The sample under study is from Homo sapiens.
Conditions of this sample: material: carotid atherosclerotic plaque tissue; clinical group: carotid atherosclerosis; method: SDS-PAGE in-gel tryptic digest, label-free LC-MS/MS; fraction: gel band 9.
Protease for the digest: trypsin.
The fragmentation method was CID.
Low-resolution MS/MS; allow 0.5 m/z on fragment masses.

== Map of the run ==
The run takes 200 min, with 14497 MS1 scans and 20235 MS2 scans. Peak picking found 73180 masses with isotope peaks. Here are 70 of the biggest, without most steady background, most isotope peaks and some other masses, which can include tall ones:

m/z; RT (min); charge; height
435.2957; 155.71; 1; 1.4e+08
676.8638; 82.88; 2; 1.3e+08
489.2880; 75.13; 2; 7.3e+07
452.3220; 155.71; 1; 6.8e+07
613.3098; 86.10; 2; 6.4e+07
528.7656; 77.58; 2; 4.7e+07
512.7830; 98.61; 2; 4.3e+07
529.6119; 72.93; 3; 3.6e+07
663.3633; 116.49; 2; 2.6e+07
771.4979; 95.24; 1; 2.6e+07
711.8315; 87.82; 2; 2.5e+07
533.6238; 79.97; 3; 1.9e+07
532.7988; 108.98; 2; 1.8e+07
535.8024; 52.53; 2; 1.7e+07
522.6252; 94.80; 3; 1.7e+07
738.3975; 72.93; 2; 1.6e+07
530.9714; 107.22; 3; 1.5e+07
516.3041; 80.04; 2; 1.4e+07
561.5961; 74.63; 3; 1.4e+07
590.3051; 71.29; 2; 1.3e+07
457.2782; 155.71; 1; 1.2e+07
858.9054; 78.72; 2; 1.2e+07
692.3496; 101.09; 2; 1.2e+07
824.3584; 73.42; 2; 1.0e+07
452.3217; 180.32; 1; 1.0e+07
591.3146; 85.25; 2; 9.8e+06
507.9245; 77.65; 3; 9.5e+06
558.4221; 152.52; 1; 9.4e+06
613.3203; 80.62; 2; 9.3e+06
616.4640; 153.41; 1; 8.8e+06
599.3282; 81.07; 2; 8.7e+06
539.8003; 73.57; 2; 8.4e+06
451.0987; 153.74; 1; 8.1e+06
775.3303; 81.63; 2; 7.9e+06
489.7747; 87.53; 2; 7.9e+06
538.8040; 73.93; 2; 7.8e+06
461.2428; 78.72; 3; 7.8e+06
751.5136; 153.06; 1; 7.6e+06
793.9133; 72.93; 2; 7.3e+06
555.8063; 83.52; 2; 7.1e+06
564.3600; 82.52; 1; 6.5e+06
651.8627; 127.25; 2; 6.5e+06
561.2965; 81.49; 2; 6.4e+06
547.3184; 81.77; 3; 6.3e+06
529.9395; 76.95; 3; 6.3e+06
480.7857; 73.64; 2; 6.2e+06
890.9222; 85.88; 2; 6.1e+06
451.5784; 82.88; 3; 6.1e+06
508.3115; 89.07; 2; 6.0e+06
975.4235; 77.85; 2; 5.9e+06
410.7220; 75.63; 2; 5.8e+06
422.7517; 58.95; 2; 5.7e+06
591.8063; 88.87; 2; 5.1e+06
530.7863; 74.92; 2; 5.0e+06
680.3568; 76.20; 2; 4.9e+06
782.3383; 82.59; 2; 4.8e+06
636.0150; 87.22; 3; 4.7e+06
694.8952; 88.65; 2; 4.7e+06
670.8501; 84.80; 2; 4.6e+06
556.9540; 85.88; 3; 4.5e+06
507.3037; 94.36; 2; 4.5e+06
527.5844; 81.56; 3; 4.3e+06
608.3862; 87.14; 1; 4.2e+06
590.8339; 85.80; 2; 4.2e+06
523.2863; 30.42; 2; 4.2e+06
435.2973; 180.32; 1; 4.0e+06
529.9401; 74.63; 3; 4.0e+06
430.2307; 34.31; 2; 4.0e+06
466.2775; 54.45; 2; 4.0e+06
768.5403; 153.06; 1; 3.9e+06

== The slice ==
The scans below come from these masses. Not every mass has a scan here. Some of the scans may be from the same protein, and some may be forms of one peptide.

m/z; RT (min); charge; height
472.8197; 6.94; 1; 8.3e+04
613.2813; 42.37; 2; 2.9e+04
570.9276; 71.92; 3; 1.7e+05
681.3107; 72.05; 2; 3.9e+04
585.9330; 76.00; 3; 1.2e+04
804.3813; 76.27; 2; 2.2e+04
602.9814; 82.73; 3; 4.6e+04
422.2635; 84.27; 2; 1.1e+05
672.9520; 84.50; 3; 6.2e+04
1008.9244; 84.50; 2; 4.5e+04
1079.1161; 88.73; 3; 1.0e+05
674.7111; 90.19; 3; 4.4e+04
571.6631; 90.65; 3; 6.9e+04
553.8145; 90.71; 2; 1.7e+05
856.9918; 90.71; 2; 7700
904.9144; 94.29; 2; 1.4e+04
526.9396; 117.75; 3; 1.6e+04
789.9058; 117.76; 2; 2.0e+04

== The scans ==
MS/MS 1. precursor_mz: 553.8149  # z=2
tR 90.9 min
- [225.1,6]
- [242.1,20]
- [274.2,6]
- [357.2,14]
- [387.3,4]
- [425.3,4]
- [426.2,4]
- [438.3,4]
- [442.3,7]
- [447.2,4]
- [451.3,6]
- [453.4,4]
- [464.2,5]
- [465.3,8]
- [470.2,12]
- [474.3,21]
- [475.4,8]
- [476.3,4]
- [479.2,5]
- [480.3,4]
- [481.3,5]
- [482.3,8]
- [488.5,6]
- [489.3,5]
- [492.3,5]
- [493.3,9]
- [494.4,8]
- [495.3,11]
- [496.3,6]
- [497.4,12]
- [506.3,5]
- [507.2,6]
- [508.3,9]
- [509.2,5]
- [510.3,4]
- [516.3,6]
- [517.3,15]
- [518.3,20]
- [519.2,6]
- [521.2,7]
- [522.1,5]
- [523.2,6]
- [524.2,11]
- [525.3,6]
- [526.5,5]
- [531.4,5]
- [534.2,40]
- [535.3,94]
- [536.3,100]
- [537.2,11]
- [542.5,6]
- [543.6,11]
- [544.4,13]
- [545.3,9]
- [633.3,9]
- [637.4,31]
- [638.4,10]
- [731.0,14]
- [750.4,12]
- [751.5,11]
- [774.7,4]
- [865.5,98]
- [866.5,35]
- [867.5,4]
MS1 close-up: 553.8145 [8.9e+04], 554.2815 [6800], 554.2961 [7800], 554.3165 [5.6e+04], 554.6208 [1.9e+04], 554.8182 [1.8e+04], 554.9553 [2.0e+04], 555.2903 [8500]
Ions assigned: y2 (274.2), y3 (387.3), y4 (474.3), y5 (637.4), y6 (750.4), y7 (865.5), y8++ (497.4), b2 (242.1), b3 (357.2), b4 (470.2), b5 (633.3), b2-NH3 (225.1), a4 (442.3), y4 isotope (475.4), y5 isotope (638.4), y7 isotope (866.5)
Possible peptides:
  LQDLYSIVR | 99%
From: Collagen alpha-1(XVIII) chain (COL18A1, P39060)

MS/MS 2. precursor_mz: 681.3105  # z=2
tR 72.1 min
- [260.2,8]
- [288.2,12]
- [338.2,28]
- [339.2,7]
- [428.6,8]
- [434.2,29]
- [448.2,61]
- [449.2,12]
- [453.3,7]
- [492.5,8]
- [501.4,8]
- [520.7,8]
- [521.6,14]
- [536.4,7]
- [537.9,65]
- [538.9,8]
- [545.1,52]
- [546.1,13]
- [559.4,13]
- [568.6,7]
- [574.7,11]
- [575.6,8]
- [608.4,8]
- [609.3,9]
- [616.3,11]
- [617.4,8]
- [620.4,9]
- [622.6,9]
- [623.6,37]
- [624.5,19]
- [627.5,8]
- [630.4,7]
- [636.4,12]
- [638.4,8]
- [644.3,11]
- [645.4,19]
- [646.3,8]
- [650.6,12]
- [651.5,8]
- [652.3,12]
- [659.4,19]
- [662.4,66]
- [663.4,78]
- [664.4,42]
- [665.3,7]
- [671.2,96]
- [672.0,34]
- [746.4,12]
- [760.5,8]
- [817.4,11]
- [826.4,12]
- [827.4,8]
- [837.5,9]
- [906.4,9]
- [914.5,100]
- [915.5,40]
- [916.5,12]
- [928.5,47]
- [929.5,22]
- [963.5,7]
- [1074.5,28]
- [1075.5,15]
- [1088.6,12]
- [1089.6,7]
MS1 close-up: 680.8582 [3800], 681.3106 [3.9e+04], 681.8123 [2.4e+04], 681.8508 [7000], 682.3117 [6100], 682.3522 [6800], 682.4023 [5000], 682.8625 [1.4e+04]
Ions assigned: y5 (659.4), y6 (746.4), y8 (914.5), y9 (1074.5), y9++ (537.9), b2 (288.2), b5 (616.3), a2 (260.2), b3 or y3 (448.2), b4 or y4 (545.1), y7 or b7 (817.4), y8 isotope (915.5), y9 isotope (1075.5)
Possible peptides:
  C[+71.0371]LC[+57.0215]PASNPLC[+57.0215]R | 75%
  another sequence or form | 25%
From: EGF-containing fibulin-like extracellular matrix protein 2 (EFEMP2, O95967), if the peptide is right

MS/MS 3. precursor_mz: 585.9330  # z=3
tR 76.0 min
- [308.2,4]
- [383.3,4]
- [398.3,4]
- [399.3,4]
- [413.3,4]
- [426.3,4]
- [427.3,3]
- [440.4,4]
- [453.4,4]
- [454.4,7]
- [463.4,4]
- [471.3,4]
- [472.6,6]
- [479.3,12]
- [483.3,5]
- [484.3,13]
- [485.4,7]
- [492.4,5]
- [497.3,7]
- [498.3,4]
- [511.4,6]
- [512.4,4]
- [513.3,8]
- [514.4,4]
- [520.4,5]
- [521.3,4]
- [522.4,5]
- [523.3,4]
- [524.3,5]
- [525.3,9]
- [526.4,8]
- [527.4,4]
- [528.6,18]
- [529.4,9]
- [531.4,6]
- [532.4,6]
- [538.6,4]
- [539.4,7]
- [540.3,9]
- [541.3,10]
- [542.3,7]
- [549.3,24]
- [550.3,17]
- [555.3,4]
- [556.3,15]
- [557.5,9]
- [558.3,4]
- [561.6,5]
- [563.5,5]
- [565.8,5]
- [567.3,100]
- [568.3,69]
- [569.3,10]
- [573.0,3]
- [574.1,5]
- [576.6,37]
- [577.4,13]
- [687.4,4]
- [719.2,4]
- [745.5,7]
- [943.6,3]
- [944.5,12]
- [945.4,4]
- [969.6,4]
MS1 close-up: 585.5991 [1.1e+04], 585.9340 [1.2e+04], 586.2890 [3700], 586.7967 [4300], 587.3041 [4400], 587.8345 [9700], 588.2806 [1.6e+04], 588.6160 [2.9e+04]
Ions assigned: y5 (511.4), y11++ (492.4), y13++ (549.3), b11 (944.5), b4-H2O (513.3), b11 isotope (945.4)
Possible peptides:
  [+42.0106]-MDELAGGGGGGPGM[+15.9949]AAPPR | 80%
  [+42.0106]-M[+15.9949]DELAGGGGGGPGMAAPPR | 10%
These differ only in where the modification sits.
From: Striatin-3 (STRN3, Q13033)

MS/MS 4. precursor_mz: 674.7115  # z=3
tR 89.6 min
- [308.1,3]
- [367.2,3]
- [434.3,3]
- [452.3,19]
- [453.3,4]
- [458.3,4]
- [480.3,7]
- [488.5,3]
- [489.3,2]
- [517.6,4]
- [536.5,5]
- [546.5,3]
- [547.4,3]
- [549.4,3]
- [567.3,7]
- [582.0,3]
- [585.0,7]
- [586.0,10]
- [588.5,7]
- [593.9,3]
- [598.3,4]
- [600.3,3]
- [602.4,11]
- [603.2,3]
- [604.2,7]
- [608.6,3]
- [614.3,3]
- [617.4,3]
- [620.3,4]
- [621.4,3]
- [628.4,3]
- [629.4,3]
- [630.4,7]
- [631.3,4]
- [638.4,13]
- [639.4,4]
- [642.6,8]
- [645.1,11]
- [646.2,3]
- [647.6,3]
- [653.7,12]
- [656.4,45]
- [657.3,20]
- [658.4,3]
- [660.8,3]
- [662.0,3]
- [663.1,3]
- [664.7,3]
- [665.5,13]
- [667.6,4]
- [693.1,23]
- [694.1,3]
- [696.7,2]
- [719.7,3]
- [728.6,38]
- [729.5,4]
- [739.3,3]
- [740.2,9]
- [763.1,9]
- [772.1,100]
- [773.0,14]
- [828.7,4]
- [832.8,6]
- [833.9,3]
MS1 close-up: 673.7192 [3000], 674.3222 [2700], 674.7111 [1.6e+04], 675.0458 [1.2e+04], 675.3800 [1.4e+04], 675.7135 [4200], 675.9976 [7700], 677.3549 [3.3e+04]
Ions assigned: y6 (667.6), y10++ (586.0), y12++ (693.1), y13++ (728.6), y14++ (772.1), b4 (367.2), b5 (480.3), b6 (567.3), b7 (638.4), b8 (739.3), y14-H2O++ (763.1), a5 (452.3), b7 isotope (639.4)
Possible peptides:
  [-17.0265]-QTGPISATLVM[+15.9949]TRPIKGPR | 90%
From: Fibulin-5 (FBLN5, Q9UBX5)

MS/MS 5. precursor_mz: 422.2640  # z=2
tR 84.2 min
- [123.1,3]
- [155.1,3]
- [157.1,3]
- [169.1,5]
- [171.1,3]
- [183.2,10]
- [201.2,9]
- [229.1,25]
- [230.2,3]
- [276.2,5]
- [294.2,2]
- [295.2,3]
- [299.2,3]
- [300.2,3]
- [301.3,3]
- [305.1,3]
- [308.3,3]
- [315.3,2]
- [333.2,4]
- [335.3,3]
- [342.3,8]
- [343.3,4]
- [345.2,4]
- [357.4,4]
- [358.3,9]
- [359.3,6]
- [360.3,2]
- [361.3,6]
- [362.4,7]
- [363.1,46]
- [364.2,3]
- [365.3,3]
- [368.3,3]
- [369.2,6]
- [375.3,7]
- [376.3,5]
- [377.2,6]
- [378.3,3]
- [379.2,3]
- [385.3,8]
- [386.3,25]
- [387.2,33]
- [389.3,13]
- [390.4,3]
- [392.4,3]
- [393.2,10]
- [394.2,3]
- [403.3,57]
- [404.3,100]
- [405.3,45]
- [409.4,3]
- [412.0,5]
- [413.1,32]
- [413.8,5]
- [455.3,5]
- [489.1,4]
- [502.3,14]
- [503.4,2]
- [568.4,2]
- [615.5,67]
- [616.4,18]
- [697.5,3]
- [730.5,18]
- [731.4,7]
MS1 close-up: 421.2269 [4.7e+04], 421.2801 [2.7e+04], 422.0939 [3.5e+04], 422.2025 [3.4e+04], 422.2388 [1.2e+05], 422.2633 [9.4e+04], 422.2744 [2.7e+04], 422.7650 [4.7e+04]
Ions assigned: y2 (276.2), y3 (389.3), y4 (502.3), y5 (615.5), y6 (730.5), b2 (229.1), b3 (342.3), b4 (455.3), b5 (568.4), b6 (697.5), a2 (201.2), parent-H2O++ (413.1), y3 isotope (390.4), y4 isotope (503.4), y5 isotope (616.4), y6 isotope (731.4)
Possible peptides:
  LDLLLEK | 95%
From: CDK5 regulatory subunit-associated protein 3 (CDK5RAP3, Q96JB5) (or a close relative)

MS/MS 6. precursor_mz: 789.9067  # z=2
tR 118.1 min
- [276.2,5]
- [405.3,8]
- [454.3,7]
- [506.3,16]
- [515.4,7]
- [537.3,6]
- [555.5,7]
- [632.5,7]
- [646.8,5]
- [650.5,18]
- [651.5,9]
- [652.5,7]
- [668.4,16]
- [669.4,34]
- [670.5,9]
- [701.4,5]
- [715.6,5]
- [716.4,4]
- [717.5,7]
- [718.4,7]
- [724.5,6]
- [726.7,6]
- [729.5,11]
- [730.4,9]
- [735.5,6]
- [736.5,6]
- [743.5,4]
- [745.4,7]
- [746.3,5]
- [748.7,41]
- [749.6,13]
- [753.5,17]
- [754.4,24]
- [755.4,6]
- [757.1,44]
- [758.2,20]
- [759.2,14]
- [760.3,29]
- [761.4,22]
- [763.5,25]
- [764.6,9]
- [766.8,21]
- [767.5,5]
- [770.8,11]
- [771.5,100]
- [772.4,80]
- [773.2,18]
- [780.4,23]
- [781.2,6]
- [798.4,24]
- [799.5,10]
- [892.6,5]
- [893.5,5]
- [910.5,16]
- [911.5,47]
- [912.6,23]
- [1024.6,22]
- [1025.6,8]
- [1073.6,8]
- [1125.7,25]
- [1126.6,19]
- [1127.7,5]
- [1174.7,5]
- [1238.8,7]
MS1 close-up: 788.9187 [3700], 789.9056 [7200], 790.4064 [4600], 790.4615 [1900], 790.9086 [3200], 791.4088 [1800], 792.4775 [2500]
Ions assigned: y2 (276.2), y3 (405.3), y4 (506.3), y5 (669.4), y6 (798.4), y7 (911.5), y8 (1024.6), y9 (1125.7), y10 (1238.8), b5 (454.3), b6 (555.5), b7 (668.4), b9 (910.5), b10 (1073.6), b11 (1174.7), y6-H2O (780.4), y7-H2O (893.5), b6-H2O (537.3), b7-H2O (650.5), b8-H2O (763.5), b9-H2O (892.6), a8 (753.5), b7-H2O isotope (651.5), y5 isotope (670.5), b8-H2O isotope (764.6), y6-H2O isotope (781.2), y6 isotope (799.5), y7 isotope (912.6), y8 isotope (1025.6), y9 isotope (1126.6)
Possible peptides:
  GPDALTLLEYTETR | 99%
From: CDK5 regulatory subunit-associated protein 3 (CDK5RAP3, Q96JB5)

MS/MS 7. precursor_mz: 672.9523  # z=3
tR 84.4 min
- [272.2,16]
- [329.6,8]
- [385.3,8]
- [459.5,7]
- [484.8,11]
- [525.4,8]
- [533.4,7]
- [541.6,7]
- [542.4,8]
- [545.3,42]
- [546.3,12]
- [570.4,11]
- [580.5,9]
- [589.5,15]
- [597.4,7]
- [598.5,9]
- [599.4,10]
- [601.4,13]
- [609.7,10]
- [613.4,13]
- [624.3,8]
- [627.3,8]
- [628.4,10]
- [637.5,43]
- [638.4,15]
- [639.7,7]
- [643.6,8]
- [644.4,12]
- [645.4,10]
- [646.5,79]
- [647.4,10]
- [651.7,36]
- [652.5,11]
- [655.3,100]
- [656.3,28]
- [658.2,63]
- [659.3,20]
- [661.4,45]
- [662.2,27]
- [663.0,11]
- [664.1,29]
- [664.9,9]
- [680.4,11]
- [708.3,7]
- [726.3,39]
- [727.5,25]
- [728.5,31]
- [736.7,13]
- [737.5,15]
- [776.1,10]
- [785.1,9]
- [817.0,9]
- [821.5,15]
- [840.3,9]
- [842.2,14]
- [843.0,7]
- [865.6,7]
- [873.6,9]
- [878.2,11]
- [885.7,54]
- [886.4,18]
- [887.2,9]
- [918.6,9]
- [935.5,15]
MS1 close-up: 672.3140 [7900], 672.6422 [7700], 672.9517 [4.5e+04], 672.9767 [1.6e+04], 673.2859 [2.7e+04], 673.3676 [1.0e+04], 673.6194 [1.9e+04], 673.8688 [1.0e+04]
Ions assigned: y2 (272.2), y3 (385.3), y4 (545.3), y5 (658.2), y5++ (329.6), y6 (821.5), y8 (935.5), y9++ (525.4), y10++ (589.5), y11++ (646.5), y13++ (776.1), b5 (627.3), b6 (726.3), b7 (840.3), b8++ (484.8), b9++ (541.6), b10++ (570.4), b12++ (680.4), b13++ (736.7), b14++ (817.0), b15++ (873.6), b6-H2O (708.3), y4 isotope (546.3), y5 isotope (659.3)
Possible peptides:
  GDM[+15.9949]M[+15.9949]C[+57.0215]VNQNGGYLC[+57.0215]IPR | 99%
From: Fibulin-5 (FBLN5, Q9UBX5)

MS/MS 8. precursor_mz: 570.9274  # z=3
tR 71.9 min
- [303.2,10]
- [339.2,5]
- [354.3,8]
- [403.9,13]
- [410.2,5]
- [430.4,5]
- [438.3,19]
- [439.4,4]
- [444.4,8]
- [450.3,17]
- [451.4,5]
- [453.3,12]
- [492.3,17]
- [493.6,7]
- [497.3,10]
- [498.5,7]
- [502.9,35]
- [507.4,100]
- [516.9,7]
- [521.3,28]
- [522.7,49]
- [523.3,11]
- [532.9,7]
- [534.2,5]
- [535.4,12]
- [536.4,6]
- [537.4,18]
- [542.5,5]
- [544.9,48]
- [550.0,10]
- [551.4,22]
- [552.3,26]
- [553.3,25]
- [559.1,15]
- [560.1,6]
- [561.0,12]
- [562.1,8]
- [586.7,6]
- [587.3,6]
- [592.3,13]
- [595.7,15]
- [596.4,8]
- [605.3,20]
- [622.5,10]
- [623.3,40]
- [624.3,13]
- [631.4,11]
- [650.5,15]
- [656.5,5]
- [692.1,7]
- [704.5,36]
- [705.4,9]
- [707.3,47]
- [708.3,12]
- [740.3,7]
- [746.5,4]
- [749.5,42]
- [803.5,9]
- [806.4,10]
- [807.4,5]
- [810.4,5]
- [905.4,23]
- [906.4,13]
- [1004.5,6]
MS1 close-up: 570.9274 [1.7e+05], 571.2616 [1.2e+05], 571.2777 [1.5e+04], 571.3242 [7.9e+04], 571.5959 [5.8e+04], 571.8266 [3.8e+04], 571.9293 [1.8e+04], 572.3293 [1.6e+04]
Ions assigned: -
Possible peptides: no peptide assigned

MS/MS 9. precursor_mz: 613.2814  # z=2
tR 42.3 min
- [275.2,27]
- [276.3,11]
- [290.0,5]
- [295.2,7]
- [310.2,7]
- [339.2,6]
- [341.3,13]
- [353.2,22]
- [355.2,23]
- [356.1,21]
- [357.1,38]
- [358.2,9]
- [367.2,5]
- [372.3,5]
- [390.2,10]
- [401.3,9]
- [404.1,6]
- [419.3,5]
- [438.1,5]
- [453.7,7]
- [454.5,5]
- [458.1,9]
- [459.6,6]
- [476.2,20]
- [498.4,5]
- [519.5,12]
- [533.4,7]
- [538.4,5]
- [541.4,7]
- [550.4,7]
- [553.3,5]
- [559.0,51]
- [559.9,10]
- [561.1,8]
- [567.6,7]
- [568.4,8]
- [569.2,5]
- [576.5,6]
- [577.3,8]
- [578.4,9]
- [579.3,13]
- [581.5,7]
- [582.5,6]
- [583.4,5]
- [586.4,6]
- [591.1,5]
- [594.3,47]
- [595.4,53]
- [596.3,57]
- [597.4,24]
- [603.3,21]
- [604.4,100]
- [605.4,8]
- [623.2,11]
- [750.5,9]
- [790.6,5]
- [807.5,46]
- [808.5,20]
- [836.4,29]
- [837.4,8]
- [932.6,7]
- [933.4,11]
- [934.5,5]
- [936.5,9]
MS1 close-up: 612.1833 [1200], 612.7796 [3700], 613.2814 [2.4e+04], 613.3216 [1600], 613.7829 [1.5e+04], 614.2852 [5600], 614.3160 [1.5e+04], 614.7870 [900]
Ions assigned: y2 (275.2), y3 (390.2), y5 (603.3), y6 (750.5), y7 (807.5), y8 (936.5), y9++ (519.5), b2 (290.0), b3 (419.3), b4 (476.2), b5 (623.2), b7 (836.4), y3-H2O (372.3), y5-NH3 (586.4), b4-H2O (458.1), b8-H2O (933.4), parent-H2O++ (604.4), y7 isotope (808.5), b7 isotope (837.4)
Possible peptides:
  [+27.9949]-C[+57.0215]TEGFNVDKK | 90%
From: Vitronectin (VTN, P04004)

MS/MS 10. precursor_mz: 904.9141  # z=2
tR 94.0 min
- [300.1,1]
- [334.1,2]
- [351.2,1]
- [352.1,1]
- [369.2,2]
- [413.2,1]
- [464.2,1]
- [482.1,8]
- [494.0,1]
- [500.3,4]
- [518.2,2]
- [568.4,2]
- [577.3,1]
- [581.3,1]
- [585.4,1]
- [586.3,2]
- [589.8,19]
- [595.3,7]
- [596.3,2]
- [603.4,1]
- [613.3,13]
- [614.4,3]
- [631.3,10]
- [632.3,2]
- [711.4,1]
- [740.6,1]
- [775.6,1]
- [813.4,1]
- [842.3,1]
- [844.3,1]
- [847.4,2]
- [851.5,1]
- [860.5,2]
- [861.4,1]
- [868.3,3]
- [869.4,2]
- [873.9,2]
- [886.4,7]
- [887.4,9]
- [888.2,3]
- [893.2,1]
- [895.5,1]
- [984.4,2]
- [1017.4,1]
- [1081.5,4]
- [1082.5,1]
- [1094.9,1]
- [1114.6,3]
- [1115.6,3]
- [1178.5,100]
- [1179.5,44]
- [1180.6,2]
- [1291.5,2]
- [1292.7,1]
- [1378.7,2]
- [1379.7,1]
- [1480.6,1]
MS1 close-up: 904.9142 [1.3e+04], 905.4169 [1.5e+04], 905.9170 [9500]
Ions assigned: y6 (887.4), y8 (1081.5), y9 (1178.5), y9++ (589.8), y10 (1291.5), b5 (518.2), b6 (631.3), b5-H2O (500.3), b6-H2O (613.3), b6-H2O isotope (614.4), b6 isotope (632.3), y6 isotope (888.2), y8 isotope (1082.5), y9 isotope (1179.5), y10 isotope (1292.7)
Possible peptides:
  ISETSLPPD[-18.0106]M[+15.9949]YEC[+57.0215]LR | 85%
  another sequence or form | 15%
From: Lumican (LUM, P51884)

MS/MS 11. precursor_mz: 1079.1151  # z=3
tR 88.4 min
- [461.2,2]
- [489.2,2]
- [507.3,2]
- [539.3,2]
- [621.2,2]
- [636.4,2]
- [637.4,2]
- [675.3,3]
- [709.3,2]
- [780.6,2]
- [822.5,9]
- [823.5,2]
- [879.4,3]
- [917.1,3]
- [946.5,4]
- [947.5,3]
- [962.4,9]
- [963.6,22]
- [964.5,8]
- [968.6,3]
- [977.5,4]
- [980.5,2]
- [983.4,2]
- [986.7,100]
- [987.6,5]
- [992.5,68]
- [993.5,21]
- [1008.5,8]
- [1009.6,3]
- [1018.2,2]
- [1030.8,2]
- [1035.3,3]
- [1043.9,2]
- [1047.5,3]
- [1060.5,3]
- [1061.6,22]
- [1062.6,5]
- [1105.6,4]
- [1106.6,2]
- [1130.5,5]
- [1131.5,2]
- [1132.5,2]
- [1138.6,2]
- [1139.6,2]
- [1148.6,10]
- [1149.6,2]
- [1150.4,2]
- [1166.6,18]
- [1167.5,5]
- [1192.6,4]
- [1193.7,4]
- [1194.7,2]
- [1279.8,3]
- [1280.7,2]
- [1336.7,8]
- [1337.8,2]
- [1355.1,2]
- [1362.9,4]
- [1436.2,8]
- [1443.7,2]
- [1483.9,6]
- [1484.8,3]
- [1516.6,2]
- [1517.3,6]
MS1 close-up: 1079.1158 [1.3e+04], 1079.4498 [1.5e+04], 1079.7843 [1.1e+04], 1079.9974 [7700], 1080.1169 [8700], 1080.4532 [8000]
Ions assigned: y7 (675.3), y21++ (977.5), y12-H2O (1060.5), y12-NH3 (1061.6), b10-NH3 (1148.6), y12-NH3 isotope (1062.6)
Possible peptides:
  DPQVSPMHC[+57.0215]LDEEGDDSDGASGDSGSGLGDAR at M+2 | 55%
  another sequence or form | 45%
From: Collagen alpha-1(XVIII) chain (COL18A1, P39060), if the peptide is right

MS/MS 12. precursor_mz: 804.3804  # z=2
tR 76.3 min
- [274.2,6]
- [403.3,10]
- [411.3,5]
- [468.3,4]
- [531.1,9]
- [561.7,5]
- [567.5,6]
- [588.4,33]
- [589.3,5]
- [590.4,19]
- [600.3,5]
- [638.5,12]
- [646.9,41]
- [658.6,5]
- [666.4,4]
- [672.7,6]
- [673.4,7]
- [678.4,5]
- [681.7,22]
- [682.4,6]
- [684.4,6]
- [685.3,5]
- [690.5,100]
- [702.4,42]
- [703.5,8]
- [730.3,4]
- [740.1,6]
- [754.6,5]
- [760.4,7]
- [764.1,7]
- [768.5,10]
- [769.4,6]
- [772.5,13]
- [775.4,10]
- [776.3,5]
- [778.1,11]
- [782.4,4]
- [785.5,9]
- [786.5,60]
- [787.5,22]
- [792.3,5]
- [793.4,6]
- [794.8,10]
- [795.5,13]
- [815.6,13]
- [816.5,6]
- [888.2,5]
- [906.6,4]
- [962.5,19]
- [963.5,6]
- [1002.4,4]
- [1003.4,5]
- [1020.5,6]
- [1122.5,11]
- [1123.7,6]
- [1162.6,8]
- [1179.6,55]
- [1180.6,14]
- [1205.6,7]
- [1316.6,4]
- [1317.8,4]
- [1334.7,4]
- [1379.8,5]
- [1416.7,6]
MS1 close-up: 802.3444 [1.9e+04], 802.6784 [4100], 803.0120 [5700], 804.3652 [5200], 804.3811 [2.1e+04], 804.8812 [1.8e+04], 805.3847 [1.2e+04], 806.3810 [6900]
Ions assigned: y2 (274.2), y3 (403.3), y5 (588.4), y6 (702.4), y7 (815.6), y8 (962.5), y9 (1122.5), y9++ (561.7), y10 (1179.6), y10++ (590.4), y11++ (646.9), y12 (1379.8), y12++ (690.5), y13++ (740.1), b7 (793.4), b9 (1020.5), b11 (1205.6), b12 (1334.7), y6-H2O (684.4), y10-NH3 (1162.6), b4-H2O (411.3), b5-H2O (468.3), b7-H2O (775.4), b9-H2O (1002.4), b9-NH3 (1003.4), b12-H2O (1316.6), b13-NH3 (1416.7), parent-H2O++ (795.5), y5 isotope (589.3), y6 isotope (703.5), b7-H2O isotope (776.3), y7 isotope (816.5), y8 isotope (963.5), y9 isotope (1123.7), y10 isotope (1180.6)
Possible peptides:
  EVSLGC[+57.0215]M[+15.9949]LNGQEVR | 99%
From: Beta-2-syntrophin (SNTB2, Q13425)

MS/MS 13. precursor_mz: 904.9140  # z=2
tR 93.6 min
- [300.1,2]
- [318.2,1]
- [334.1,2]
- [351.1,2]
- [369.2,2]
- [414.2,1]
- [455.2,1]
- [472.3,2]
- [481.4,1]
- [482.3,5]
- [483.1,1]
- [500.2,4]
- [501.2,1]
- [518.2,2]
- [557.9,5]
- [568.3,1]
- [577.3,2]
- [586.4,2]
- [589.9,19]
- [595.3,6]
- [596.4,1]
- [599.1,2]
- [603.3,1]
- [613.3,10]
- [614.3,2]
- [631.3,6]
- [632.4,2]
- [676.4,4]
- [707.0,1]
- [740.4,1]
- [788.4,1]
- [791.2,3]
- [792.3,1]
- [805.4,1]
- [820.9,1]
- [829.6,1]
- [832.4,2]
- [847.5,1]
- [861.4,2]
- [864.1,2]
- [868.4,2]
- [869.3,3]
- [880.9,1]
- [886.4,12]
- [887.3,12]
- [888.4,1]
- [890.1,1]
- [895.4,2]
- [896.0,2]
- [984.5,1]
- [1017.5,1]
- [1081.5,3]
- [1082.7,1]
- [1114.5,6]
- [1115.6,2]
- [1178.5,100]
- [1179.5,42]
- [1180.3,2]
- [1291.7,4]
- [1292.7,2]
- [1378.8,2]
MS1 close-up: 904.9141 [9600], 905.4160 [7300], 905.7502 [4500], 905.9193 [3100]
The same precursor as scan 10 and at about the same time. Shared peaks include scan 10's b5, b6, y8, y9, y9++ and y10.
Ions assigned: y4 (577.3), y8 (1081.5), y9 (1178.5), y9++ (589.9), y10 (1291.7), y11 (1378.8), b5 (518.2), b6 (631.3), y6-H2O (869.3), b5-H2O (500.2), b6-H2O (613.3), parent-H2O++ (896.0), b5-H2O isotope (501.2), b6-H2O isotope (614.3), b6 isotope (632.4), y8 isotope (1082.7), y9 isotope (1179.5), y10 isotope (1292.7)
Possible peptides:
  ISETSLPPD[-18.0106]M[+15.9949]YEC[+57.0215]LR | 85%
  another sequence or form | 15%
From: Lumican (LUM, P51884)

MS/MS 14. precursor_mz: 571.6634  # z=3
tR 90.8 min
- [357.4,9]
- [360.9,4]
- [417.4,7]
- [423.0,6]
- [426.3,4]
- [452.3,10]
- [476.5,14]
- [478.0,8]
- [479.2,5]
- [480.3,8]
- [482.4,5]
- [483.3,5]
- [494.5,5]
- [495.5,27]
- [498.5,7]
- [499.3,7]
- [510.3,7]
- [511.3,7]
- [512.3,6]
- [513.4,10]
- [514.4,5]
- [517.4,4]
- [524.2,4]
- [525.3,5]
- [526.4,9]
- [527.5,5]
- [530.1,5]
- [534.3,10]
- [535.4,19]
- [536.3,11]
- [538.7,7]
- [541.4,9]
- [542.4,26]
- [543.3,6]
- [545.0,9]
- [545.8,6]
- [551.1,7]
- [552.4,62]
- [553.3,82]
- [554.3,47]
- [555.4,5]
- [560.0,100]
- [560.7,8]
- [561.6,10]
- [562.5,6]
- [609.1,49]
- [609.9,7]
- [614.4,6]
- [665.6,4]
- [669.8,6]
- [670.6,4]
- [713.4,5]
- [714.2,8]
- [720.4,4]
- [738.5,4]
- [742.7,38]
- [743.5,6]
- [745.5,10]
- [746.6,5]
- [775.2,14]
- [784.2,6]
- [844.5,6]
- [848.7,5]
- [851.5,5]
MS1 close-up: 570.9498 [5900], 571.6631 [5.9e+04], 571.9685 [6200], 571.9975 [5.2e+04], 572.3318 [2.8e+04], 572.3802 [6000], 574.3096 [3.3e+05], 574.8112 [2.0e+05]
Ions assigned: y3 (357.4), y4 (513.4), y5 (614.4), y6 (745.5), y7 (844.5), y11++ (609.1), y13++ (714.2), y14++ (742.7), b5-NH3 (480.3), b11-H2O++ (541.4), b15-H2O++ (775.2), y14+++ or y4-H2O (495.5), y6 isotope (746.6)
Possible peptides:
  QTGPISATLVMTRPIK | 99%
From: Fibulin-5 (FBLN5, Q9UBX5)

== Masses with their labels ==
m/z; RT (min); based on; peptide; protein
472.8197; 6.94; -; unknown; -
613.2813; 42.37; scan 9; [+27.9949]-C[+57.0215]TEGFNVDKK; VTN
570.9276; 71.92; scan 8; unknown; -
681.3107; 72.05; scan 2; C[+71.0371]LC[+57.0215]PASNPLC[+57.0215]R (uncertain); EFEMP2, if the peptide is right
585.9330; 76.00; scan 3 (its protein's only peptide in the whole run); [+42.0106]-MDELAGGGGGGPGM[+15.9949]AAPPR (site uncertain); STRN3 (rests on one peptide)
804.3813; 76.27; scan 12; EVSLGC[+57.0215]M[+15.9949]LNGQEVR; SNTB2
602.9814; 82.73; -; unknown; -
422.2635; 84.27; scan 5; LDLLLEK; CDK5RAP3 (or a close relative)
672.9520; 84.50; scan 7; GDM[+15.9949]M[+15.9949]C[+57.0215]VNQNGGYLC[+57.0215]IPR; FBLN5
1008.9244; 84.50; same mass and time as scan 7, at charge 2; GDM[+15.9949]M[+15.9949]C[+57.0215]VNQNGGYLC[+57.0215]IPR; FBLN5
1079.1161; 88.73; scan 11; DPQVSPMHC[+57.0215]LDEEGDDSDGASGDSGSGLGDAR at M+2 (uncertain); COL18A1, if the peptide is right
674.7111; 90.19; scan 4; [-17.0265]-QTGPISATLVM[+15.9949]TRPIKGPR; FBLN5
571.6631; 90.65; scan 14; QTGPISATLVMTRPIK; FBLN5
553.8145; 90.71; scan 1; LQDLYSIVR; COL18A1
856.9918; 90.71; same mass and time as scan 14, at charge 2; QTGPISATLVMTRPIK; FBLN5
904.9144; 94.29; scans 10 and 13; ISETSLPPD[-18.0106]M[+15.9949]YEC[+57.0215]LR; LUM
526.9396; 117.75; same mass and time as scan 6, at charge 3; GPDALTLLEYTETR; CDK5RAP3
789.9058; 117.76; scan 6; GPDALTLLEYTETR; CDK5RAP3

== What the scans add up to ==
- Scans 4, 7 and 14: 3 peptides of Fibulin-5 (FBLN5, Q9UBX5). These scans cover residues 55-71 and 396-414 of its 448 residues.
- Scans 5 and 6: 2 peptides of CDK5 regulatory subunit-associated protein 3 (CDK5RAP3, Q96JB5). These scans cover residues 337-350 and 472-478 of its 506 residues. 1 of the peptides could also come from a close relative.